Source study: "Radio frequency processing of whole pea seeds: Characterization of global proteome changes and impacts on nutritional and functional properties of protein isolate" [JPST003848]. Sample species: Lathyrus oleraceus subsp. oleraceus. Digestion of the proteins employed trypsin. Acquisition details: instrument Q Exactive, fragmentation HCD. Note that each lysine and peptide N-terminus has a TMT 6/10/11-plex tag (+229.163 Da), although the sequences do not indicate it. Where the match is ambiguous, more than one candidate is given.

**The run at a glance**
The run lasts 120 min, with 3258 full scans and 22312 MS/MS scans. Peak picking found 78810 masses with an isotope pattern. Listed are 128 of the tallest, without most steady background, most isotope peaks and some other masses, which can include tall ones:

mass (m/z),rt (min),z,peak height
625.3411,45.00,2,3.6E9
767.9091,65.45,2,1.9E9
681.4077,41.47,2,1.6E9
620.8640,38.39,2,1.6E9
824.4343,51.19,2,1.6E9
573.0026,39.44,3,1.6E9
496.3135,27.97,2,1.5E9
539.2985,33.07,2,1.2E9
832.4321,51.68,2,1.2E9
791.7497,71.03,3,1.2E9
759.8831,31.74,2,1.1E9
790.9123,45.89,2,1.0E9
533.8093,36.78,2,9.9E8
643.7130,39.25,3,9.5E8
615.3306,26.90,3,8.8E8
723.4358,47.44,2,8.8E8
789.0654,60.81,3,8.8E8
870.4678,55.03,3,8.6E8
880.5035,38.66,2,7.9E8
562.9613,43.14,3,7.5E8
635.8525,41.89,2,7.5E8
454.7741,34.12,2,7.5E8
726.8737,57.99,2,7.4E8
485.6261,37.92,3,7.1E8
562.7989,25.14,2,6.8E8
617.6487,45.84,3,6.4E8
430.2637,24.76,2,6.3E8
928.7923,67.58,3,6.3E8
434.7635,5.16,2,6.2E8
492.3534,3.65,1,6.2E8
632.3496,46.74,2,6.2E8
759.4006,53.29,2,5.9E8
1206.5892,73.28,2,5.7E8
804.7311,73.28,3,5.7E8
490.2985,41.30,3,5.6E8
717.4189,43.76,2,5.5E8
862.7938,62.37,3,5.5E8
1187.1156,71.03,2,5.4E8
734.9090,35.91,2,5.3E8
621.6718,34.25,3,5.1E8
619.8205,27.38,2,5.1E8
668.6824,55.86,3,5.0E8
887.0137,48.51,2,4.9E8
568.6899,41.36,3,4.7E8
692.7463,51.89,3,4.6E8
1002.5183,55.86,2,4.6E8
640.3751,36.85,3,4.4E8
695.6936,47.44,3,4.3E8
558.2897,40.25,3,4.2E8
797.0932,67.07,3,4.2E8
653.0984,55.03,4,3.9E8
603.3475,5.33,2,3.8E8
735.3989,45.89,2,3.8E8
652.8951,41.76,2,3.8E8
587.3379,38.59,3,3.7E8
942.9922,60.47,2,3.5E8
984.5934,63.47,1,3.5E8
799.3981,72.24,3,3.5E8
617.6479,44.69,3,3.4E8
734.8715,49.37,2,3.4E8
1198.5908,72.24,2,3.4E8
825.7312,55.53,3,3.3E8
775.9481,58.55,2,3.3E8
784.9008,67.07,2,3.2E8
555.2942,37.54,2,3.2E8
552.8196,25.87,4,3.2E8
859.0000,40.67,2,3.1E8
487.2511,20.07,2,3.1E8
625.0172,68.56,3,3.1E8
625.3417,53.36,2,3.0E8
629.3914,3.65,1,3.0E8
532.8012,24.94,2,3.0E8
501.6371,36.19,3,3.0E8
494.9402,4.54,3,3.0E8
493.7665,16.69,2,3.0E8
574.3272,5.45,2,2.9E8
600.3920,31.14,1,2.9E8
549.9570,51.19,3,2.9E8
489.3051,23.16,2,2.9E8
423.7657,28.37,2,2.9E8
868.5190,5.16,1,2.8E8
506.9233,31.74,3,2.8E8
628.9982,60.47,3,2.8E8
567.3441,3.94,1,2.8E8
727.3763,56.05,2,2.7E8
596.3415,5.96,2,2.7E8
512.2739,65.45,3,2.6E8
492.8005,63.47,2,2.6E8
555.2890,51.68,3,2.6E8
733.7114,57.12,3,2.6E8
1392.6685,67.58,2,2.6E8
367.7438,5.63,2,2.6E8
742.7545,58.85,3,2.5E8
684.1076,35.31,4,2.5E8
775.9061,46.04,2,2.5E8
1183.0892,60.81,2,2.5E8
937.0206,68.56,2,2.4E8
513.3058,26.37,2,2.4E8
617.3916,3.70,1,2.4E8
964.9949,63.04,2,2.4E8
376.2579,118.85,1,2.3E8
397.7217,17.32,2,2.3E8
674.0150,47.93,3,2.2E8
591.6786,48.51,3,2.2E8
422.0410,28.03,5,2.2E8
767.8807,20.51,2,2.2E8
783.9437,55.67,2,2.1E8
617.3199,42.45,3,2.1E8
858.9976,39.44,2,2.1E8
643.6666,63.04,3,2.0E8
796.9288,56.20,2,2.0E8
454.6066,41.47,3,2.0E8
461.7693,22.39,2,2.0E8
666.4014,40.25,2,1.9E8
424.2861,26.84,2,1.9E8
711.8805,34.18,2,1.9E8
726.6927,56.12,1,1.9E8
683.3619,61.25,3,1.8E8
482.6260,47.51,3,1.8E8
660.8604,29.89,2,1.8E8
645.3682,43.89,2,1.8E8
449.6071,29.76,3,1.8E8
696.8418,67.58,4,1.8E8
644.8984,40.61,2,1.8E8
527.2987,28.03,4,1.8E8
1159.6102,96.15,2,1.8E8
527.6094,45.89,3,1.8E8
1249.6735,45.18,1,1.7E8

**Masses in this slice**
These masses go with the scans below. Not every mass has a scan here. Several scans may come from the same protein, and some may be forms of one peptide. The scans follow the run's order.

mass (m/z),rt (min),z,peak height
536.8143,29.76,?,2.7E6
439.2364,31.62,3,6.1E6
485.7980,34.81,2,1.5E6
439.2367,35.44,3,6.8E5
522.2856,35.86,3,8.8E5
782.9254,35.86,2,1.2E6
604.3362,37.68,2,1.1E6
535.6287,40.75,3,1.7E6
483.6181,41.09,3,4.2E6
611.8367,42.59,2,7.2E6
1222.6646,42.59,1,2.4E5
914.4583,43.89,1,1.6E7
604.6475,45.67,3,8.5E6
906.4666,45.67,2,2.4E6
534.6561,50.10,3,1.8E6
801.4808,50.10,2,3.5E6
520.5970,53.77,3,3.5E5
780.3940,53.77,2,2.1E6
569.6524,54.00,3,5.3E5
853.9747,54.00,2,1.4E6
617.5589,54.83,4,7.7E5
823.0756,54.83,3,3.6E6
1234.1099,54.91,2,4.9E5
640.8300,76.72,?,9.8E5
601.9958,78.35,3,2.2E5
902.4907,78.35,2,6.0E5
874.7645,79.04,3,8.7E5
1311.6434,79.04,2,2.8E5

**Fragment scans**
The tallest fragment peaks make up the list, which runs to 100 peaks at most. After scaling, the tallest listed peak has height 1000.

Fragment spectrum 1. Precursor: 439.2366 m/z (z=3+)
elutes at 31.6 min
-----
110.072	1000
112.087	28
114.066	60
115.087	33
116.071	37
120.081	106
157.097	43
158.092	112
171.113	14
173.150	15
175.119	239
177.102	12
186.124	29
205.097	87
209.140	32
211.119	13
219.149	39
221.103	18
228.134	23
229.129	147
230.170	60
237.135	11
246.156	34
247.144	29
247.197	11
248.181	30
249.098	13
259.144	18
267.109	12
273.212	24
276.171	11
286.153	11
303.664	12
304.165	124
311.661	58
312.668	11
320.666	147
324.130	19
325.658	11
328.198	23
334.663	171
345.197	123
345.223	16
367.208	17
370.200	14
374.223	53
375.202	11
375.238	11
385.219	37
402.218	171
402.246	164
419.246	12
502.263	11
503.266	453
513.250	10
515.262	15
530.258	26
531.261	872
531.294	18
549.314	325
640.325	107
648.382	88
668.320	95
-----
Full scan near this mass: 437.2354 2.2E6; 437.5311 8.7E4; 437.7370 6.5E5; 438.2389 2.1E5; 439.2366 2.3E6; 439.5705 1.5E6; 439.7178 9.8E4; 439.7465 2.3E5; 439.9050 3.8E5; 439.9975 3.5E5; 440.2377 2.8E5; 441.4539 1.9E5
Matches: {"DGEHVFGVAR": "confident, 99%"}
From: 40S ribosomal protein S14 (KIW84_015069, A0A9D5H085)
Annotated peaks: 175.119 = y1; 246.156 = y2; 345.223 = y3; 402.246 = y4; 549.314 = y5; 648.382 = y6; 345.197 = b1; 402.218 = b2; 531.261 = b3; 668.320 = b4; 334.663 = b4(2+); 158.092 = y1-NH3; 229.129 = y2-NH3; 328.198 = y3-NH3; 385.219 = y4-NH3; 513.250 = b3-H2O; 325.658 = b4-H2O(2+); 374.223 = a2; 503.266 = a3; 640.325 = a4; 157.097 = internal GV; 171.113 = internal VA; 177.102 = internal FG-CO; 205.097 = internal FG; 209.140 = internal HV-CO; 219.149 = internal VF-CO; 228.134 = internal GVA; 237.135 = internal HV; 247.144 = internal VF; 249.098 = internal EH-H2O; 267.109 = internal EH; 304.165 = internal VFG; 324.130 = internal GEH; 375.202 = internal FGVA; 110.072 = immonium H; 112.087 = immonium R-NH3; 120.081 = immonium F; 230.170 = intact tag

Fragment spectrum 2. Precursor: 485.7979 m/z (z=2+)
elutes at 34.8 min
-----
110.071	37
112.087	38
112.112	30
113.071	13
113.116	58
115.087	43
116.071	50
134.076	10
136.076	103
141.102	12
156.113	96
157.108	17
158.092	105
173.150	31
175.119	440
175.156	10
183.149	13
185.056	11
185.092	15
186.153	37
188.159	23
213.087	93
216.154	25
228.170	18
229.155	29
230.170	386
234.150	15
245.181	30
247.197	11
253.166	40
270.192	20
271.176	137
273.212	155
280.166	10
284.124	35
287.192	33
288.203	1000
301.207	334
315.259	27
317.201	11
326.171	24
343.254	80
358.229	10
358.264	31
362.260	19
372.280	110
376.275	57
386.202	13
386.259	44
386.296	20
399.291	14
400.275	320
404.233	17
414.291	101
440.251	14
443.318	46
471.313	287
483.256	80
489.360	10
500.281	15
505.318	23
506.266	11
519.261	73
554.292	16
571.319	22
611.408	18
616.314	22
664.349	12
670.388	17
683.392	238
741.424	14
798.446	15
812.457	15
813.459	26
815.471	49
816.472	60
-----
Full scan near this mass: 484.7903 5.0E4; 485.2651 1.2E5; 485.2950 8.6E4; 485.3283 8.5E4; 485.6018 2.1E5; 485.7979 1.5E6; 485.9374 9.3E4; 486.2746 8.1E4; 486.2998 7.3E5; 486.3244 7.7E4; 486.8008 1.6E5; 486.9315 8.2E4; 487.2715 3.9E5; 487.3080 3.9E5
Matches: {"AVAPDLR": "confident, 98%"}
From: soluble epoxide hydrolase (KIW84_030575, A0A9D4XSR8)
Annotated peaks: 175.119 = y1; 288.203 = y2; 500.281 = y4; 571.319 = y5; 670.388 = y6; 301.207 = b1; 400.275 = b2; 471.313 = b3; 683.392 = b5; 157.108 = y1-H2O; 158.092 = y1-NH3; 270.192 = y2-H2O; 271.176 = y2-NH3; 386.202 = y3-NH3; 483.256 = y4-NH3; 554.292 = y5-NH3; 273.212 = a1; 372.280 = a2; 443.318 = a3; 185.092 = internal PD-CO; 213.087 = internal PD; 284.124 = internal APD; 326.171 = internal PDL; 112.087 = immonium R-NH3; 230.170 = intact tag

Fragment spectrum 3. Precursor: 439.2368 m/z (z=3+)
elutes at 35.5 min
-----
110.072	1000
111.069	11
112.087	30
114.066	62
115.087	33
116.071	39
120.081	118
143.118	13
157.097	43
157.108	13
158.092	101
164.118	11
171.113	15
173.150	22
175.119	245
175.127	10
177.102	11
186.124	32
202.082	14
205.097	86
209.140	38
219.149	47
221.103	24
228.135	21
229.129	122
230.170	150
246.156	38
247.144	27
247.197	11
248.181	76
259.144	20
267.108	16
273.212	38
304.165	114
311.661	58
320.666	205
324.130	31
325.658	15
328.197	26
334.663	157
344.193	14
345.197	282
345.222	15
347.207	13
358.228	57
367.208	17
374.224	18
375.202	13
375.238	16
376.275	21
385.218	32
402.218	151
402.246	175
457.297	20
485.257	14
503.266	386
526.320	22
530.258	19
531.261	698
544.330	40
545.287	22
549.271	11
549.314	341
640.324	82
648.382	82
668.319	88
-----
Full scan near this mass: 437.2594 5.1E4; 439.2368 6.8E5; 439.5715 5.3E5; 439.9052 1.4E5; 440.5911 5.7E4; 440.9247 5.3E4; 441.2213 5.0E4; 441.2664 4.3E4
The same precursor as scan 1, but 4 min later. Recurring here: that scan's b4, b4(2+), y1, y2, y3, y4, y5 and y6.
Matches: {"DGEHVFGVAR": "confident, 99%"}
From: 40S ribosomal protein S14 (KIW84_015069, A0A9D5H085)
Annotated peaks: 175.119 = y1; 246.156 = y2; 345.222 = y3; 402.246 = y4; 549.314 = y5; 648.382 = y6; 345.197 = b1; 402.218 = b2; 531.261 = b3; 668.319 = b4; 334.663 = b4(2+); 157.108 = y1-H2O; 158.092 = y1-NH3; 229.129 = y2-NH3; 328.197 = y3-NH3; 385.218 = y4-NH3; 325.658 = b4-H2O(2+); 374.224 = a2; 503.266 = a3; 640.324 = a4; 143.118 = internal VA-CO; 157.097 = internal GV; 171.113 = internal VA; 177.102 = internal FG-CO; 205.097 = internal FG; 219.149 = internal VF-CO; 228.135 = internal GVA; 247.144 = internal VF; 267.108 = internal EH; 304.165 = internal VFG; 324.130 = internal GEH; 375.202 = internal FGVA; 110.072 = immonium H; 112.087 = immonium R-NH3; 120.081 = immonium F; 230.170 = intact tag

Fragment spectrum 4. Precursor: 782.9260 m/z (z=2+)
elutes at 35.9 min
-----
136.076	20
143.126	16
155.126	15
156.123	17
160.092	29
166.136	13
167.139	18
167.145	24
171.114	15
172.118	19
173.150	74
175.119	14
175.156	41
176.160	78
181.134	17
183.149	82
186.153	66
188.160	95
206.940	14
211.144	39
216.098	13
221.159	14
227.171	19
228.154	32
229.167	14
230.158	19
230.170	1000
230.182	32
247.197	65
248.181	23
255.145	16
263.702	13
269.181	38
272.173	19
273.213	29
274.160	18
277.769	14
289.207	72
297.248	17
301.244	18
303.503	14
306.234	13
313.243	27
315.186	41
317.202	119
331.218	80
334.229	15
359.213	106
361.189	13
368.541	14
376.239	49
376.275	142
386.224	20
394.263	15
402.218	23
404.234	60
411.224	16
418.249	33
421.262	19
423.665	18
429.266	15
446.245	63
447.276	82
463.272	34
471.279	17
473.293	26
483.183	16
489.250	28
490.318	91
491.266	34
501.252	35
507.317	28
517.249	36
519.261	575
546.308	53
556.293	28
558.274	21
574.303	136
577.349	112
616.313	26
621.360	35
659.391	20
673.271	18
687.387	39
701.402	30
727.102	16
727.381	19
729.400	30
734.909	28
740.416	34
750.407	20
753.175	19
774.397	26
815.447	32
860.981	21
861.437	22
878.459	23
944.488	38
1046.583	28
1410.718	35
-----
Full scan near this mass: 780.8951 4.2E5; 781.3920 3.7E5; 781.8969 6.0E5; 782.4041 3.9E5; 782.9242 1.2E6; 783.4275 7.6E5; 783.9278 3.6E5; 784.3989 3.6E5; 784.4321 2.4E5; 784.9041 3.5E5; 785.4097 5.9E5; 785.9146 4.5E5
Matches: {"ESQIQENMK": "confident, 99%"}
From: Probable voltage-gated potassium channel subunit beta (KIW84_061311, A0A9D4W4P0)
Annotated peaks: 376.275 = y1; 507.317 = y2; 621.360 = y3; 750.407 = y4; 878.459 = y5; 359.213 = b1; 446.245 = b2; 574.303 = b3; 687.387 = b4; 815.447 = b5; 944.488 = b6; 861.437 = y5-NH3; 556.293 = b3-H2O; 331.218 = a1; 418.249 = a2; 546.308 = a3; 659.391 = a4; 230.170 = intact tag

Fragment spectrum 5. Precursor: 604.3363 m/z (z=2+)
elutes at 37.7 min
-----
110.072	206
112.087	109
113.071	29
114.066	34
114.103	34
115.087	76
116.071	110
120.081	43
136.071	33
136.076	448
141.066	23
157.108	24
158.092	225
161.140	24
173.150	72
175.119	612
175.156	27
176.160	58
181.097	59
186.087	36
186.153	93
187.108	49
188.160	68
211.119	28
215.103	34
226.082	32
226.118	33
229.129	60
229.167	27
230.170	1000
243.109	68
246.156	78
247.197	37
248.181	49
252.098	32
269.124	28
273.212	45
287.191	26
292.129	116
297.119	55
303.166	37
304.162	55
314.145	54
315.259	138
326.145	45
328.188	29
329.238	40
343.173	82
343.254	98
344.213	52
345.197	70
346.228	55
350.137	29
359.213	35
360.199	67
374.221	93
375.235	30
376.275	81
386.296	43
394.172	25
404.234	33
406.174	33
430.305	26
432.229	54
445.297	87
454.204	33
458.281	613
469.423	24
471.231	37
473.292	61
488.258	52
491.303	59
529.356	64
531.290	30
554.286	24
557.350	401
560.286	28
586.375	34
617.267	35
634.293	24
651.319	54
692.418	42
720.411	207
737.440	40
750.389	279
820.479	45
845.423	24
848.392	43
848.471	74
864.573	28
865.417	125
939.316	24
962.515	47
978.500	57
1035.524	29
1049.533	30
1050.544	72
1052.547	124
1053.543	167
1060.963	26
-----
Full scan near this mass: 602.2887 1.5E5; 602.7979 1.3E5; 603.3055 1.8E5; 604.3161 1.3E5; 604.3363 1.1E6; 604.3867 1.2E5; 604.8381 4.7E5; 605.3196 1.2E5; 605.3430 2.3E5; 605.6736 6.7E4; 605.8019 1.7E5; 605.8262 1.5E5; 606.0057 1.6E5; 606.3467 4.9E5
Matches: {"IDVYQNAR": "confident, 99%"}
From: Heat shock 70 kDa protein 14 (KIW84_058227, A0A9D4X5D0)
Annotated peaks: 175.119 = y1; 246.156 = y2; 360.199 = y3; 488.258 = y4; 651.319 = y5; 750.389 = y6; 865.417 = y7; 343.254 = b1; 458.281 = b2; 557.350 = b3; 720.411 = b4; 848.471 = b5; 962.515 = b6; 157.108 = y1-H2O; 158.092 = y1-NH3; 229.129 = y2-NH3; 343.173 = y3-NH3; 471.231 = y4-NH3; 634.293 = y5-NH3; 848.392 = y7-NH3; 315.259 = a1; 529.356 = a3; 692.418 = a4; 820.479 = a5; 186.087 = internal NA; 187.108 = internal DV-CO; 215.103 = internal DV; 243.109 = internal QN; 292.129 = internal YQ; 314.145 = internal QNA; 406.174 = internal YQN; 112.087 = immonium R-NH3; 136.076 = immonium Y; 230.170 = intact tag

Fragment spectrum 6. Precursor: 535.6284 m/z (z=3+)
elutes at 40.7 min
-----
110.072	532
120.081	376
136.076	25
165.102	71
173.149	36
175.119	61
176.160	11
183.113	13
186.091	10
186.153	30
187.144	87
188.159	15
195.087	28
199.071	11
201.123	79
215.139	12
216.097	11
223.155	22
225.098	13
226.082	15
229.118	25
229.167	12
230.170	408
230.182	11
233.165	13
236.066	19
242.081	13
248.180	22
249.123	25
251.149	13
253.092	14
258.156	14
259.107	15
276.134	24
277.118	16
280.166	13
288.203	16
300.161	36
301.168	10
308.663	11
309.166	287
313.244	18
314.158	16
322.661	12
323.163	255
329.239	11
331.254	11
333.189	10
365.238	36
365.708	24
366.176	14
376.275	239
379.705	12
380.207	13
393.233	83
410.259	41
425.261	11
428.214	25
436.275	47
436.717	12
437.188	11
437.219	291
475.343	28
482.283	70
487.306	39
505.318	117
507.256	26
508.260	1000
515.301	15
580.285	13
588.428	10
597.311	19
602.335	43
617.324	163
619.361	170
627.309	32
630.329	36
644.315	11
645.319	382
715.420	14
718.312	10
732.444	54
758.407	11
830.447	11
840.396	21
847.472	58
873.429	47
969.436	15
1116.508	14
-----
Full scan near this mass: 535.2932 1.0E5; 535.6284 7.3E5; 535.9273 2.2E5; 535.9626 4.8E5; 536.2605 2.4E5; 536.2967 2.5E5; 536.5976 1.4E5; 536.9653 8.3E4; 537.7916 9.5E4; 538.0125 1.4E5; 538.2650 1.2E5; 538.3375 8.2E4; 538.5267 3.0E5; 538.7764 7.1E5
Matches: {"YDHIDINEK": "confident, 99%"}
From: Heat shock 70 kDa protein 14 (KIW84_058227, A0A9D4X5D0)
Annotated peaks: 376.275 = y1; 505.318 = y2; 619.361 = y3; 732.444 = y4; 847.472 = y5; 393.233 = b1; 508.260 = b2; 645.319 = b3; 323.163 = b3(2+); 758.407 = b4; 379.705 = b4(2+); 873.429 = b5; 437.219 = b5(2+); 487.306 = y2-H2O; 602.335 = y3-NH3; 715.420 = y4-NH3; 830.447 = y5-NH3; 627.309 = b3-H2O; 314.158 = b3-H2O(2+); 428.214 = b5-H2O(2+); 365.238 = a1; 617.324 = a3; 201.123 = internal ID-CO; 223.155 = internal HI-CO; 225.098 = internal DH-CO; 229.118 = internal ID; 251.149 = internal HI; 253.092 = internal DH; 366.176 = internal DHI; 110.072 = immonium H; 136.076 = immonium Y; 230.170 = intact tag

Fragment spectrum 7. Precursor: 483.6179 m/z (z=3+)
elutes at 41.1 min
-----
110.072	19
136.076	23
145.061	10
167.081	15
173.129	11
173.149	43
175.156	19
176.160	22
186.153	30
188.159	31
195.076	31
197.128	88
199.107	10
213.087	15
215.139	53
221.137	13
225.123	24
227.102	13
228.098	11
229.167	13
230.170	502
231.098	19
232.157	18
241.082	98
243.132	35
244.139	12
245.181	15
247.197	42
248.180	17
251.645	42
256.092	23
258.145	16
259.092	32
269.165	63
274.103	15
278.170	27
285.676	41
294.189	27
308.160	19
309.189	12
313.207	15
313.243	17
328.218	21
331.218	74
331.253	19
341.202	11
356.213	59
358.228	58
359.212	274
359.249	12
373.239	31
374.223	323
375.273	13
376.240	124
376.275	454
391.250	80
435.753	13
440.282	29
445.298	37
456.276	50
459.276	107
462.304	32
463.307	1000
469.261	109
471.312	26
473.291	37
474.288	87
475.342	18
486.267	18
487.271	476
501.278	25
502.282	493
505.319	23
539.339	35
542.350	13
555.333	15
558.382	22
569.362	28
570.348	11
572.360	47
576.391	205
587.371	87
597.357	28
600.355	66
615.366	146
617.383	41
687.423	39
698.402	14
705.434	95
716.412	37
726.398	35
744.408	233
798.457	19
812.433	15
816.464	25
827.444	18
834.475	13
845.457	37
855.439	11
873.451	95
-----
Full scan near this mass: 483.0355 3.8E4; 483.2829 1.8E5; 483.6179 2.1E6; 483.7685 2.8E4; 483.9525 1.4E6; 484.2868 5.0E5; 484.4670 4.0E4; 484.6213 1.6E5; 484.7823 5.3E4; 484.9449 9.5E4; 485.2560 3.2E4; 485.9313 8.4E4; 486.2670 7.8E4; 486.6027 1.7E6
Matches: {"NGTIEVTEK": "leaning, 70%"}
From: Uncharacterized protein (KIW84_034877, A0A9D5AZZ1), if the peptide is right
Annotated peaks: 376.275 = y1; 505.319 = y2; 705.434 = y4; 834.475 = y5; 474.288 = y6(2+); 502.282 = b3; 615.366 = b4; 744.408 = b5; 359.249 = y1-NH3; 687.423 = y4-H2O; 816.464 = y5-H2O; 597.357 = b4-H2O; 726.398 = b5-H2O; 373.239 = a2; 587.371 = a4; 716.412 = a5; 230.170 = intact tag

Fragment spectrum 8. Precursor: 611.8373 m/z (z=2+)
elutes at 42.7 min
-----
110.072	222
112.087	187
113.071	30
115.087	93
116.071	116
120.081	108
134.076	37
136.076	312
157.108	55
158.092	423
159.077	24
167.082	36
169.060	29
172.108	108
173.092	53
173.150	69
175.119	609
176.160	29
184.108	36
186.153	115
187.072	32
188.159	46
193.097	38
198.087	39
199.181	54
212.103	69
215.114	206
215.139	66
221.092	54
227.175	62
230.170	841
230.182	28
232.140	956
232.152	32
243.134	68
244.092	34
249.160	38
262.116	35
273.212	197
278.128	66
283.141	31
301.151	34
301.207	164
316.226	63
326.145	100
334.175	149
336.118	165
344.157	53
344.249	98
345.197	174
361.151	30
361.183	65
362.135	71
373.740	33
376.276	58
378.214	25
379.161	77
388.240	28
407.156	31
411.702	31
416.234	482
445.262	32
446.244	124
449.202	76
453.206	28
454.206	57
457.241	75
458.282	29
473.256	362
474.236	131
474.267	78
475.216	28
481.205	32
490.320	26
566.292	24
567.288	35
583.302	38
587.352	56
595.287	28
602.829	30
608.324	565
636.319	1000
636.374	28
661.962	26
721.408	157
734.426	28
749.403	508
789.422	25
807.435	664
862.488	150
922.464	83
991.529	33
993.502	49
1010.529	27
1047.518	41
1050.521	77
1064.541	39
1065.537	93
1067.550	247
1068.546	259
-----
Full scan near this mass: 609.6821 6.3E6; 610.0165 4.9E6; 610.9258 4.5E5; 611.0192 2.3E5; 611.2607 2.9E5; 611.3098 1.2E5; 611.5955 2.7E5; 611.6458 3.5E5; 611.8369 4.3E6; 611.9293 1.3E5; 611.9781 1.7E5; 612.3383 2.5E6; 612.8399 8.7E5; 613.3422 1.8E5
Matches: {"ADGYILEGR": "confident, 99%"}
From: 40S ribosomal protein S8 (KIW84_046117, A0A9D4XLY2)
Annotated peaks: 175.119 = y1; 232.140 = y2; 361.183 = y3; 474.267 = y4; 587.352 = y5; 807.435 = y7; 922.464 = y8; 301.207 = b1; 416.234 = b2; 473.256 = b3; 636.319 = b4; 749.403 = b5; 862.488 = b6; 991.529 = b7; 157.108 = y1-H2O; 158.092 = y1-NH3; 215.114 = y2-NH3; 344.157 = y3-NH3; 457.241 = y4-NH3; 789.422 = y7-H2O; 273.212 = a1; 388.240 = a2; 445.262 = a3; 608.324 = a4; 721.408 = a5; 602.829 = prec-H2O(2+); 159.077 = internal EG-CO; 169.060 = internal EG-H2O; 187.072 = internal EG; 193.097 = internal GY-CO; 199.181 = internal IL-CO; 215.139 = internal LE-CO; 221.092 = internal GY; 227.175 = internal IL; 243.134 = internal LE; 334.175 = internal GYI; 336.118 = internal DGY; 449.202 = internal DGYI; 112.087 = immonium R-NH3; 136.076 = immonium Y; 230.170 = intact tag

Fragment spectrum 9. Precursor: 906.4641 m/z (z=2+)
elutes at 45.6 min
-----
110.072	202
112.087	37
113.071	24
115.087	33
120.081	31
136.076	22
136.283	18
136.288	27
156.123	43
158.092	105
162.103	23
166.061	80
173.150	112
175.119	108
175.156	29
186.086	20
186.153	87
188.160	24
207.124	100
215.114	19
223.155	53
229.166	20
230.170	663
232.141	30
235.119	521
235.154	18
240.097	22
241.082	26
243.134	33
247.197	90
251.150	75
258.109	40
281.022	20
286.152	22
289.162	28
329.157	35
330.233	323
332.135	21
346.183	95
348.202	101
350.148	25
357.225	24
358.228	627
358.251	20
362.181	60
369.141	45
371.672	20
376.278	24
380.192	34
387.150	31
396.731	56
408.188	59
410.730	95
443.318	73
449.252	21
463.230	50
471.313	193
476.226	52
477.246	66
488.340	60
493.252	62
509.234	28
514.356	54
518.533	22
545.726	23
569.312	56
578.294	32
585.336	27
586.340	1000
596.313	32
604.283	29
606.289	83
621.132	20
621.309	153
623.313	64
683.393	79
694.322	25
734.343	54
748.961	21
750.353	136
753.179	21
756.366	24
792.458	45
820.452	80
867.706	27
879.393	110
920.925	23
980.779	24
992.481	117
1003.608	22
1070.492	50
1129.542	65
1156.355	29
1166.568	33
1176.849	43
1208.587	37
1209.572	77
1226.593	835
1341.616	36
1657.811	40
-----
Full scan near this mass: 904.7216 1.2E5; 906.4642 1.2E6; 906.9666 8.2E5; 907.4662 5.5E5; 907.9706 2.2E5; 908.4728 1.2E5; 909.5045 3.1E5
Matches: {"QLDPHIEEQFGGGR": "confident, 99%"}
From: 40S ribosomal protein S8 (KIW84_046117, A0A9D4XLY2)
Annotated peaks: 175.119 = y1; 232.141 = y2; 289.162 = y3; 346.183 = y4; 493.252 = y5; 621.309 = y6; 750.353 = y7; 879.393 = y8; 992.481 = y9; 1129.542 = y10; 1226.593 = y11; 1341.616 = y12; 358.228 = b1; 471.313 = b2; 586.340 = b3; 683.393 = b4; 820.452 = b5; 596.313 = b8(2+); 158.092 = y1-NH3; 215.114 = y2-NH3; 329.157 = y4-NH3; 476.226 = y5-NH3; 604.283 = y6-NH3; 1208.587 = y11-H2O; 1209.572 = y11-NH3; 569.312 = b3-NH3; 330.233 = a1; 443.318 = a2; 792.458 = a5; 207.124 = internal PH-CO; 223.155 = internal HI-CO; 235.119 = internal PH; 240.097 = internal EQ-H2O; 243.134 = internal IE; 251.150 = internal HI; 258.109 = internal EQ; 348.202 = internal PHI; 350.148 = internal DPH; 362.181 = internal HIE-H2O; 369.141 = internal EEQ-H2O; 380.192 = internal HIE; 387.150 = internal EEQ; 463.230 = internal LDPH; 477.246 = internal PHIE; 509.234 = internal HIEE; 606.289 = internal PHIEE; 734.343 = internal PHIEEQ; 110.072 = immonium H; 112.087 = immonium R-NH3; 120.081 = immonium F; 230.170 = intact tag

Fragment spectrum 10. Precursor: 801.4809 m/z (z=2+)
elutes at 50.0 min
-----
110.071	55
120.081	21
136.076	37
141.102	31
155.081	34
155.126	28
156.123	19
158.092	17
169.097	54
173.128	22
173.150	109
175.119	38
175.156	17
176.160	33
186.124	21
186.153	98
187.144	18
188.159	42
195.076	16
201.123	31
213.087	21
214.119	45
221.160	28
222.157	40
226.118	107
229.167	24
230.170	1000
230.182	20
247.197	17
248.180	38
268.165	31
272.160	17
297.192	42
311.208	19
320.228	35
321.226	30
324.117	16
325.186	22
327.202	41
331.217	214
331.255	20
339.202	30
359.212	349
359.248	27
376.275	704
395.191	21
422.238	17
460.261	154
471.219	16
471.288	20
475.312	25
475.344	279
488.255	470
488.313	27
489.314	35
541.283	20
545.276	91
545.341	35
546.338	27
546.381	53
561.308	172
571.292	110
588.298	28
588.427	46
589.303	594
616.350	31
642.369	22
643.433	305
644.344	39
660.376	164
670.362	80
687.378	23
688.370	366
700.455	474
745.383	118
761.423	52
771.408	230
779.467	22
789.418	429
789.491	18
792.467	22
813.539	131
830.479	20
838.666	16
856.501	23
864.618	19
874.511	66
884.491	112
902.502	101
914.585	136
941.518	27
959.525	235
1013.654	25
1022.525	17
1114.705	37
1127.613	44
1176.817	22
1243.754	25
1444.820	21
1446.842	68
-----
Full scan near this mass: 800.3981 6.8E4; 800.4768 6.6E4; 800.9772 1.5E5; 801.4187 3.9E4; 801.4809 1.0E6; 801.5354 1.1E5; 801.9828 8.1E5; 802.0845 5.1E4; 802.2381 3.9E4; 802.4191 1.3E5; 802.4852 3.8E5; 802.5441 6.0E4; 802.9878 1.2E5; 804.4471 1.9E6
Matches: {"EETVTLGPAVK": "confident, 99%"}
From: 40S ribosomal protein S14 (KIW84_015069, A0A9D5H085)
Annotated peaks: 376.275 = y1; 475.344 = y2; 546.381 = y3; 643.433 = y4; 700.455 = y5; 813.539 = y6; 914.585 = y7; 1013.654 = y8; 1114.705 = y9; 1243.754 = y10; 359.212 = b1; 488.255 = b2; 589.303 = b3; 688.370 = b4; 789.418 = b5; 902.502 = b6; 959.525 = b7; 1127.613 = b9; 359.248 = y1-NH3; 571.292 = b3-H2O; 670.362 = b4-H2O; 771.408 = b5-H2O; 884.491 = b6-H2O; 941.518 = b7-H2O; 331.217 = a1; 460.261 = a2; 561.308 = a3; 660.376 = a4; 761.423 = a5; 874.511 = a6; 792.467 = prec-H2O(2+); 141.102 = internal PA-CO; 155.081 = internal GP; 169.097 = internal PA; 173.128 = internal TV-CO; 201.123 = internal TV; 226.118 = internal GPA; 268.165 = internal LGP; 272.160 = internal TLG; 325.186 = internal GPAV; 339.202 = internal LGPA; 230.170 = intact tag

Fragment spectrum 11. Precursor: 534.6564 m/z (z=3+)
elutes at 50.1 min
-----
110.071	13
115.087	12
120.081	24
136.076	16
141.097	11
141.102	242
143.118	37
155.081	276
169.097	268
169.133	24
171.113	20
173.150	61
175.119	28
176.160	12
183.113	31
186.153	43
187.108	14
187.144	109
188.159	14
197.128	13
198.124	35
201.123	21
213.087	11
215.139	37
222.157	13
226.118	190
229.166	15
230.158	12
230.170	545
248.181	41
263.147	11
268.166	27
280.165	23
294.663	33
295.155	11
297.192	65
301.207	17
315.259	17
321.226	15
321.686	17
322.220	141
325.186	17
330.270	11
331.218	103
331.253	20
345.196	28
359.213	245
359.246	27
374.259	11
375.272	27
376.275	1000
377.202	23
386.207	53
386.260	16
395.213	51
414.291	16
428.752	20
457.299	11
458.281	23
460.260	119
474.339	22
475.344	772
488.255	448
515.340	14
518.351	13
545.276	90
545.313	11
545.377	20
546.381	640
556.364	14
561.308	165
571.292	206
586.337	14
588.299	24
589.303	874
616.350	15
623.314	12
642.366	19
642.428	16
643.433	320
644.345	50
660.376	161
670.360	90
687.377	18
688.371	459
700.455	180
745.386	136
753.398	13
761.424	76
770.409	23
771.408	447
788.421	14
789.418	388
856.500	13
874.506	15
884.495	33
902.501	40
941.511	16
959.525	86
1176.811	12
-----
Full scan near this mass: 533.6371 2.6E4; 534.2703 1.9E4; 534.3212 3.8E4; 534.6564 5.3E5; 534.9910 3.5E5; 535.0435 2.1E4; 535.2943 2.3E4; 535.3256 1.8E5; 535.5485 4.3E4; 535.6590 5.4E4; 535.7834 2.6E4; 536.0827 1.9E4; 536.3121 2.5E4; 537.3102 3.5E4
The same neutral mass as scan 10, in a different charge state and at about the same time. Shared peaks include scan 10's b5, b6, b7, y1, y2, y3, y4 and y5.
Matches: {"EETVTLGPAVK": "confident, 99%"}
From: 40S ribosomal protein S14 (KIW84_015069, A0A9D5H085)
Annotated peaks: 376.275 = y1; 475.344 = y2; 546.381 = y3; 643.433 = y4; 322.220 = y4(2+); 700.455 = y5; 359.213 = b1; 488.255 = b2; 589.303 = b3; 688.371 = b4; 789.418 = b5; 902.501 = b6; 959.525 = b7; 359.246 = y1-NH3; 571.292 = b3-H2O; 670.360 = b4-H2O; 771.408 = b5-H2O; 884.495 = b6-H2O; 941.511 = b7-H2O; 331.218 = a1; 460.260 = a2; 561.308 = a3; 660.376 = a4; 761.424 = a5; 874.506 = a6; 141.102 = internal PA-CO; 143.118 = internal LG-CO; 155.081 = internal GP; 169.097 = internal PA; 171.113 = internal LG; 183.113 = internal TV-H2O; 187.144 = internal TL-CO; 197.128 = internal TL-H2O; 201.123 = internal TV; 215.139 = internal TL; 226.118 = internal GPA; 268.166 = internal LGP; 325.186 = internal GPAV; 230.170 = intact tag

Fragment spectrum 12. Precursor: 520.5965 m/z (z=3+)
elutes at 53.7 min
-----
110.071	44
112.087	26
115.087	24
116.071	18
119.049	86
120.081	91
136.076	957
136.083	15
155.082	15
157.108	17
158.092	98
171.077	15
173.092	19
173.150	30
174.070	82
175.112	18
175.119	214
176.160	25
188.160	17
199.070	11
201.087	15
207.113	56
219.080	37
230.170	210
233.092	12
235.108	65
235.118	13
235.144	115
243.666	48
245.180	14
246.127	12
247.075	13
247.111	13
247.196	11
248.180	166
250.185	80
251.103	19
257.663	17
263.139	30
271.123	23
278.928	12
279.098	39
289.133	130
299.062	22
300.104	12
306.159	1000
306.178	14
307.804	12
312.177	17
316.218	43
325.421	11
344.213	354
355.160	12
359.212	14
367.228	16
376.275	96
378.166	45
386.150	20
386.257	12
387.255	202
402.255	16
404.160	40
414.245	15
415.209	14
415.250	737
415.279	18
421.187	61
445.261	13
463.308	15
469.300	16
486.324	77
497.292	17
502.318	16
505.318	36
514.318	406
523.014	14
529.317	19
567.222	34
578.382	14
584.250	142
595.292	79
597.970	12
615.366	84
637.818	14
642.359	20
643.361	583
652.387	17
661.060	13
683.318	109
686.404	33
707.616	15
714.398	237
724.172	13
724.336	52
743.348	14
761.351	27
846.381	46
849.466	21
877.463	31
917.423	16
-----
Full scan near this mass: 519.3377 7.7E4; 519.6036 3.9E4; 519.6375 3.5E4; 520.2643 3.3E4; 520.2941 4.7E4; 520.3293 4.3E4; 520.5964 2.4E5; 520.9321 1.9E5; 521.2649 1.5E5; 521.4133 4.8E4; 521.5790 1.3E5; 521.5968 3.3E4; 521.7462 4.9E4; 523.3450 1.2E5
Matches: {"NAVEAYVYDMR": "confident, 99%"}
From: Heat shock 70 kDa protein 14 (KIW84_058227, A0A9D4X5D0)
Annotated peaks: 175.119 = y1; 306.159 = y2; 421.187 = y3; 584.250 = y4; 683.318 = y5; 846.381 = y6; 917.423 = y7; 344.213 = b1; 415.250 = b2; 514.318 = b3; 643.361 = b4; 714.398 = b5; 877.463 = b6; 157.108 = y1-H2O; 158.092 = y1-NH3; 289.133 = y2-NH3; 404.160 = y3-NH3; 567.222 = y4-NH3; 497.292 = b3-NH3; 316.218 = a1; 387.255 = a2; 486.324 = a3; 615.366 = a4; 686.404 = a5; 849.466 = a6; 173.092 = internal EA-CO; 201.087 = internal EA; 207.113 = internal AY-CO; 219.080 = internal DM-CO; 235.108 = internal AY; 235.144 = internal YV-CO; 247.075 = internal DM; 251.103 = internal YD-CO; 263.139 = internal YV; 279.098 = internal YD; 378.166 = internal VYD; 112.087 = immonium R-NH3; 136.076 = immonium Y; 230.170 = intact tag

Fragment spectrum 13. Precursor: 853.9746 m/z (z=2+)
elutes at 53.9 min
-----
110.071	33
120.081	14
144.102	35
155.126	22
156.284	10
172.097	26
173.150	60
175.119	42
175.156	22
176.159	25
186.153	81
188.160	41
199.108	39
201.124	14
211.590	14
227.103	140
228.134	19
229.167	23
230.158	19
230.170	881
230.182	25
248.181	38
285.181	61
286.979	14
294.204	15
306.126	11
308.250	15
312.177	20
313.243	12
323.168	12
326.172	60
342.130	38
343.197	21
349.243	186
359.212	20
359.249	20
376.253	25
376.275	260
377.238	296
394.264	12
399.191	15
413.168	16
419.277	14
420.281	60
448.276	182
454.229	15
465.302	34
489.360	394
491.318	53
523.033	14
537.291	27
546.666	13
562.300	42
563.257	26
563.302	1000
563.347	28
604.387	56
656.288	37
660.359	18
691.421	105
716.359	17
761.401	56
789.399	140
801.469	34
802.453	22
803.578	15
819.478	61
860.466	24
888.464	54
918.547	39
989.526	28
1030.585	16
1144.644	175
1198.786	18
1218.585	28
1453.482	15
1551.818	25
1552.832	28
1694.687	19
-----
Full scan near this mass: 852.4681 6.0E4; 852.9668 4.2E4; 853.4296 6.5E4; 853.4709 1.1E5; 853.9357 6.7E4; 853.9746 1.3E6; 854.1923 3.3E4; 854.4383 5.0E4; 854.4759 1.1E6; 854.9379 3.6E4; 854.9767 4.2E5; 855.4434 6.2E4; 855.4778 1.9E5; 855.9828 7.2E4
Matches: {"FADPEVQSDLK": "confident, 99%"}
From: Heat shock 70 kDa protein 14 (KIW84_058227, A0A9D4X5D0)
Annotated peaks: 376.275 = y1; 489.360 = y2; 604.387 = y3; 691.421 = y4; 819.478 = y5; 918.547 = y6; 1144.644 = y8; 377.238 = b1; 448.276 = b2; 563.302 = b3; 660.359 = b4; 789.399 = b5; 888.464 = b6; 1218.585 = b9; 359.249 = y1-NH3; 801.469 = y5-H2O; 802.453 = y5-NH3; 349.243 = a1; 420.281 = a2; 761.401 = a5; 199.108 = internal PE-CO; 227.103 = internal PE; 228.134 = internal VQ; 326.172 = internal PEV; 342.130 = internal DPE; 413.168 = internal ADPE; 454.229 = internal PEVQ; 656.288 = internal PEVQSD; 120.081 = immonium F; 230.170 = intact tag

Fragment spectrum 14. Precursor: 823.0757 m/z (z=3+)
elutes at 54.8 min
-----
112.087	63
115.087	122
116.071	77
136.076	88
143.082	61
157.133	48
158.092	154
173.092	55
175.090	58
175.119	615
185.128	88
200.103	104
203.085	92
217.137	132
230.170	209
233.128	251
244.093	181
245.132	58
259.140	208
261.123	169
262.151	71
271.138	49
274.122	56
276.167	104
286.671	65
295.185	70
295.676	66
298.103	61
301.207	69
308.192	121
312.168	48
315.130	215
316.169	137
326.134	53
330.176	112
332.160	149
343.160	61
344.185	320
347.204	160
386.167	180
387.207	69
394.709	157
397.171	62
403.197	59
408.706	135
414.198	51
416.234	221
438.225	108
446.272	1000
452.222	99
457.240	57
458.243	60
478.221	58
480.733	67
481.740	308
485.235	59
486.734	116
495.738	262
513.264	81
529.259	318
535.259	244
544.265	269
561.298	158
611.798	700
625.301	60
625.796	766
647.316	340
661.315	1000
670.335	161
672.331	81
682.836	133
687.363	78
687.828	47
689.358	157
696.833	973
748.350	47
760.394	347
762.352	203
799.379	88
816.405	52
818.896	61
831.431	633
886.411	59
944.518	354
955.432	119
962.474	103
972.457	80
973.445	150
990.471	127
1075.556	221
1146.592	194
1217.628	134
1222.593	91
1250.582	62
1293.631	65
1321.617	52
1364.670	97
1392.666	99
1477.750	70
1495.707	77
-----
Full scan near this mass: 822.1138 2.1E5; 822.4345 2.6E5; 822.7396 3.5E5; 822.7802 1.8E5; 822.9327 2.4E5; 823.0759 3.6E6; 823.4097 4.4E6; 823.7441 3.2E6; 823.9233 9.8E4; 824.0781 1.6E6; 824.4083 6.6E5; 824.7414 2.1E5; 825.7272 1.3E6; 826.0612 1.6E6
Matches: {"ADRDESSPYAAMLAAQDVATR": "confident, 99%"}
From: 40S ribosomal protein S14 (KIW84_015069, A0A9D5H085)
Annotated peaks: 175.119 = y1; 276.167 = y2; 347.204 = y3; 446.272 = y4; 561.298 = y5; 689.358 = y6; 760.394 = y7; 831.431 = y8; 944.518 = y9; 1075.556 = y10; 1146.592 = y11; 1217.628 = y12; 1477.750 = y14; 301.207 = b1; 416.234 = b2; 286.671 = b3(2+); 687.363 = b4; 344.185 = b4(2+); 816.405 = b5; 408.706 = b5(2+); 452.222 = b6(2+); 990.471 = b7; 495.738 = b7(2+); 544.265 = b8(2+); 1250.582 = b9; 625.796 = b9(2+); 1321.617 = b10; 661.315 = b10(2+); 1392.666 = b11; 696.833 = b11(2+); 762.352 = b12(2+); 818.896 = b13(2+); 158.092 = y1-NH3; 259.140 = y2-NH3; 330.176 = y3-NH3; 672.331 = y6-NH3; 670.335 = b4-NH3; 799.379 = b5-NH3; 886.411 = b6-NH3; 972.457 = b7-H2O; 973.445 = b7-NH3; 486.734 = b7-H2O(2+); 535.259 = b8-H2O(2+); 687.828 = b11-H2O(2+); 962.474 = a7; 1222.593 = a9; 1293.631 = a10; 1364.670 = a11; 115.087 = internal AA-CO; 143.082 = internal AA; 157.133 = internal LA-CO; 173.092 = internal AT; 175.090 = internal AM-CO; 185.128 = internal LA; 200.103 = internal AQ; 203.085 = internal AM; 217.137 = internal ML-CO; 233.128 = internal PY-CO; 244.093 = internal QD; 245.132 = internal ML; 261.123 = internal PY; 271.138 = internal AAQ; 274.122 = internal AAM; 315.130 = internal AQD; 316.169 = internal AML; 332.160 = internal PYA; 343.160 = internal QDV; 386.167 = internal AAQD; 387.207 = internal AAML; 403.197 = internal PYAA; 414.198 = internal AQDV; 112.087 = immonium R-NH3; 136.076 = immonium Y; 230.170 = intact tag

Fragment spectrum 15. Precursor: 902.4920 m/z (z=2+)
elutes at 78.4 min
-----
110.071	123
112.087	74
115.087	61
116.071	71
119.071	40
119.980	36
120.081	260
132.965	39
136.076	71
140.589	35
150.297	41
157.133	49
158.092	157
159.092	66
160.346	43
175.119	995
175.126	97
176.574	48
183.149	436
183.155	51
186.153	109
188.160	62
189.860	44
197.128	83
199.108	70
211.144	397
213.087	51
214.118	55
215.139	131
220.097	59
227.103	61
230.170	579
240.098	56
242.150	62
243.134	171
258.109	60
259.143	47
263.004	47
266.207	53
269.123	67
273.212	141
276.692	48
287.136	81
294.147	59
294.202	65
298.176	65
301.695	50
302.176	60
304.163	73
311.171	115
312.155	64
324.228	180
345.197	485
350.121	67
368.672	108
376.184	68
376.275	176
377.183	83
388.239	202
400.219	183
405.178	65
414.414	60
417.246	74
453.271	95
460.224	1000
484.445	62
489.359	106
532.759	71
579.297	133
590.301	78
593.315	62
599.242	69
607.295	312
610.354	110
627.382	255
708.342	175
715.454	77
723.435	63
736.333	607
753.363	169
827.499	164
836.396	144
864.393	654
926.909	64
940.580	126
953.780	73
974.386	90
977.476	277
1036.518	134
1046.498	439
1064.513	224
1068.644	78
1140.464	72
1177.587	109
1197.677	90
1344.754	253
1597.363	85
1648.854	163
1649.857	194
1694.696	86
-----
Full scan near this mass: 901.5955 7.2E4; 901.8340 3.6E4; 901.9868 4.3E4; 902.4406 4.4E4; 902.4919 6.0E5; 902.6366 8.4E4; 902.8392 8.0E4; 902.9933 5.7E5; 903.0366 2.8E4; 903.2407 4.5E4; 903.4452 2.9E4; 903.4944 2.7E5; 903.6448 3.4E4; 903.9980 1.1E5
Matches: {"DDFEQLSLPILER": "confident, 99%"}
From: Heat shock 70 kDa protein 14 (KIW84_058227, A0A9D4X5D0)
Annotated peaks: 175.119 = y1; 304.163 = y2; 417.246 = y3; 627.382 = y5; 827.499 = y7; 940.580 = y8; 1068.644 = y9; 1197.677 = y10; 1344.754 = y11; 345.197 = b1; 460.224 = b2; 607.295 = b3; 736.333 = b4; 864.393 = b5; 977.476 = b6; 1064.513 = b7; 1177.587 = b8; 158.092 = y1-NH3; 287.136 = y2-NH3; 400.219 = y3-NH3; 610.354 = y5-NH3; 723.435 = y6-NH3; 1046.498 = b7-H2O; 579.297 = a3; 708.342 = a4; 836.396 = a5; 1036.518 = a7; 183.149 = internal LP-CO; 211.144 = internal LP; 215.139 = internal LE-CO; 240.098 = internal EQ-H2O; 242.150 = internal QL; 243.134 = internal LE; 258.109 = internal EQ; 298.176 = internal SLP; 324.228 = internal LPI; 405.178 = internal FEQ; 453.271 = internal PILE; 112.087 = immonium R-NH3; 120.081 = immonium F; 230.170 = intact tag

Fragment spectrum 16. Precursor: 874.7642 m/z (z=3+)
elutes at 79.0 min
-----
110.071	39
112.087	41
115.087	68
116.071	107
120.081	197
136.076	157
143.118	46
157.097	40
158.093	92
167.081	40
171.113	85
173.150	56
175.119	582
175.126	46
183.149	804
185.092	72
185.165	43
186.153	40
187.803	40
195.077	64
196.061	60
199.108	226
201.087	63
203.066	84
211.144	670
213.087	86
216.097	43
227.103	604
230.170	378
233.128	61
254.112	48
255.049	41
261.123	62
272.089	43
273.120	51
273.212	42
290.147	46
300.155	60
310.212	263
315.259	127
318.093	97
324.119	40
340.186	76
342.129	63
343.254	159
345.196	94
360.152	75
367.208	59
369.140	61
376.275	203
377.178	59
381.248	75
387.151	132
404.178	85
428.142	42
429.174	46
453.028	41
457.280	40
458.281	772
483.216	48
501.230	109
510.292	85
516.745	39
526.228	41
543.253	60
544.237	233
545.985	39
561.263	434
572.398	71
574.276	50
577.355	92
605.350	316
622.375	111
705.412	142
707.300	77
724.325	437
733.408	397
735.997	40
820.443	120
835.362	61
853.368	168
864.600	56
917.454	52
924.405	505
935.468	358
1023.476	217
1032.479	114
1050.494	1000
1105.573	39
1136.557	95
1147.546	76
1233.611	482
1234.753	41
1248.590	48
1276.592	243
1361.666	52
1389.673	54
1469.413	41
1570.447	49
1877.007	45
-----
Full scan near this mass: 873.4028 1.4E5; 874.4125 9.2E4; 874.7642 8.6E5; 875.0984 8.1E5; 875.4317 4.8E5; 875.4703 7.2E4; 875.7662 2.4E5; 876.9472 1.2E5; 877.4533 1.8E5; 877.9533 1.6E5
Matches: {"LDFQSDDPELPLVAEYPSSDR": "confident, 99%"}
From: Protein transport protein Sec31B (KIW84_075147, A0A9D4ZXQ5)
Annotated peaks: 175.119 = y1; 290.147 = y2; 377.178 = y3; 561.263 = y5; 724.325 = y6; 853.368 = y7; 924.405 = y8; 1023.476 = y9; 1136.557 = y10; 1233.611 = y11; 343.254 = b1; 458.281 = b2; 605.350 = b3; 733.408 = b4; 820.443 = b5; 935.468 = b6; 1050.494 = b7; 1147.546 = b8; 1276.592 = b9; 1389.673 = b10; 158.093 = y1-NH3; 273.120 = y2-NH3; 360.152 = y3-NH3; 543.253 = y5-H2O; 544.237 = y5-NH3; 707.300 = y6-NH3; 835.362 = y7-H2O; 917.454 = b6-H2O; 1032.479 = b7-H2O; 315.259 = a1; 577.355 = a3; 705.412 = a4; 1248.590 = a9; 143.118 = internal VA-CO; 157.097 = internal PS-CO; 167.081 = internal PS-H2O; 171.113 = internal VA; 183.149 = internal LP-CO; 185.092 = internal PS; 199.108 = internal PE-CO; 201.087 = internal AE; 203.066 = internal SD; 211.144 = internal LP; 213.087 = internal DP; 216.097 = internal QS; 227.103 = internal PE; 233.128 = internal YP-CO; 261.123 = internal YP; 300.155 = internal VAE; 310.212 = internal PLV; 318.093 = internal SDD; 324.119 = internal DPE-H2O; 340.186 = internal PEL; 342.129 = internal DPE; 381.248 = internal PLVA; 387.151 = internal PSSD; 510.292 = internal PLVAE; 112.087 = immonium R-NH3; 120.081 = immonium F; 136.076 = immonium Y; 230.170 = intact tag

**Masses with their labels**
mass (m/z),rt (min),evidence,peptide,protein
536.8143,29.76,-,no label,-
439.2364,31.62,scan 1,DGEHVFGVAR,40S ribosomal protein S14 (A0A9D5H085)
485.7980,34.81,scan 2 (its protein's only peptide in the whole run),AVAPDLR,soluble epoxide hydrolase (A0A9D4XSR8) (rests on one peptide)
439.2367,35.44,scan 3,DGEHVFGVAR,40S ribosomal protein S14 (A0A9D5H085)
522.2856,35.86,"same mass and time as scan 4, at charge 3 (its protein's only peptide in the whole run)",ESQIQENMK,Probable voltage-gated potassium channel subunit beta (A0A9D4W4P0) (rests on one peptide)
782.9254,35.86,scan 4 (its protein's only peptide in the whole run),ESQIQENMK,Probable voltage-gated potassium channel subunit beta (A0A9D4W4P0) (rests on one peptide)
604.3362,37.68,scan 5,IDVYQNAR,Heat shock 70 kDa protein 14 (A0A9D4X5D0)
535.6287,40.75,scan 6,YDHIDINEK,Heat shock 70 kDa protein 14 (A0A9D4X5D0)
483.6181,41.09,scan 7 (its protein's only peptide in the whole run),NGTIEVTEK (uncertain),"Uncharacterized protein (A0A9D5AZZ1), if the peptide is right (rests on one peptide)"
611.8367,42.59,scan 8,ADGYILEGR,40S ribosomal protein S8 (A0A9D4XLY2)
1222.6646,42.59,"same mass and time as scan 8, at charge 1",ADGYILEGR,40S ribosomal protein S8 (A0A9D4XLY2)
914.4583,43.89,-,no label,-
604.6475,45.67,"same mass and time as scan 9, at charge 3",QLDPHIEEQFGGGR,40S ribosomal protein S8 (A0A9D4XLY2)
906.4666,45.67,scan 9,QLDPHIEEQFGGGR,40S ribosomal protein S8 (A0A9D4XLY2)
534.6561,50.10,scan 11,EETVTLGPAVK,40S ribosomal protein S14 (A0A9D5H085)
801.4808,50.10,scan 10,EETVTLGPAVK,40S ribosomal protein S14 (A0A9D5H085)
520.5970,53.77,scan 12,NAVEAYVYDMR,Heat shock 70 kDa protein 14 (A0A9D4X5D0)
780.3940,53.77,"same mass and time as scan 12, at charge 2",NAVEAYVYDMR,Heat shock 70 kDa protein 14 (A0A9D4X5D0)
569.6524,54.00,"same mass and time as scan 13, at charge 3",FADPEVQSDLK,Heat shock 70 kDa protein 14 (A0A9D4X5D0)
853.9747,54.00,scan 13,FADPEVQSDLK,Heat shock 70 kDa protein 14 (A0A9D4X5D0)
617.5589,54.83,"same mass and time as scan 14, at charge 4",ADRDESSPYAAMLAAQDVATR,40S ribosomal protein S14 (A0A9D5H085)
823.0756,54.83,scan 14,ADRDESSPYAAMLAAQDVATR,40S ribosomal protein S14 (A0A9D5H085)
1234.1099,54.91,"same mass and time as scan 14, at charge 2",ADRDESSPYAAMLAAQDVATR,40S ribosomal protein S14 (A0A9D5H085)
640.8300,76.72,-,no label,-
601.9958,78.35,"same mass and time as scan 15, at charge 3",DDFEQLSLPILER,Heat shock 70 kDa protein 14 (A0A9D4X5D0)
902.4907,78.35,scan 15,DDFEQLSLPILER,Heat shock 70 kDa protein 14 (A0A9D4X5D0)
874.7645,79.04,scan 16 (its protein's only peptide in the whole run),LDFQSDDPELPLVAEYPSSDR,Protein transport protein Sec31B (A0A9D4ZXQ5) (rests on one peptide)
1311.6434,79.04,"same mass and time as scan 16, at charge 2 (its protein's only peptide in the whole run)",LDFQSDDPELPLVAEYPSSDR,Protein transport protein Sec31B (A0A9D4ZXQ5) (rests on one peptide)

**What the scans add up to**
- Scans 1, 3, 10, 11 and 14: 3 peptides of 40S ribosomal protein S14 (KIW84_015069, A0A9D5H085). These scans cover residues 38-58 and 90-110 of its 177 residues.
- Scans 5, 6, 12, 13 and 15: 5 peptides of Heat shock 70 kDa protein 14 (KIW84_058227, A0A9D4X5D0). These scans cover residues 75-85, 252-259, 301-313, 627-637 and 728-736 of its 865 residues.
- Scans 8 and 9: 2 peptides of 40S ribosomal protein S8 (KIW84_046117, A0A9D4XLY2). These scans cover residues 162-175 and 190-198 of its 216 residues.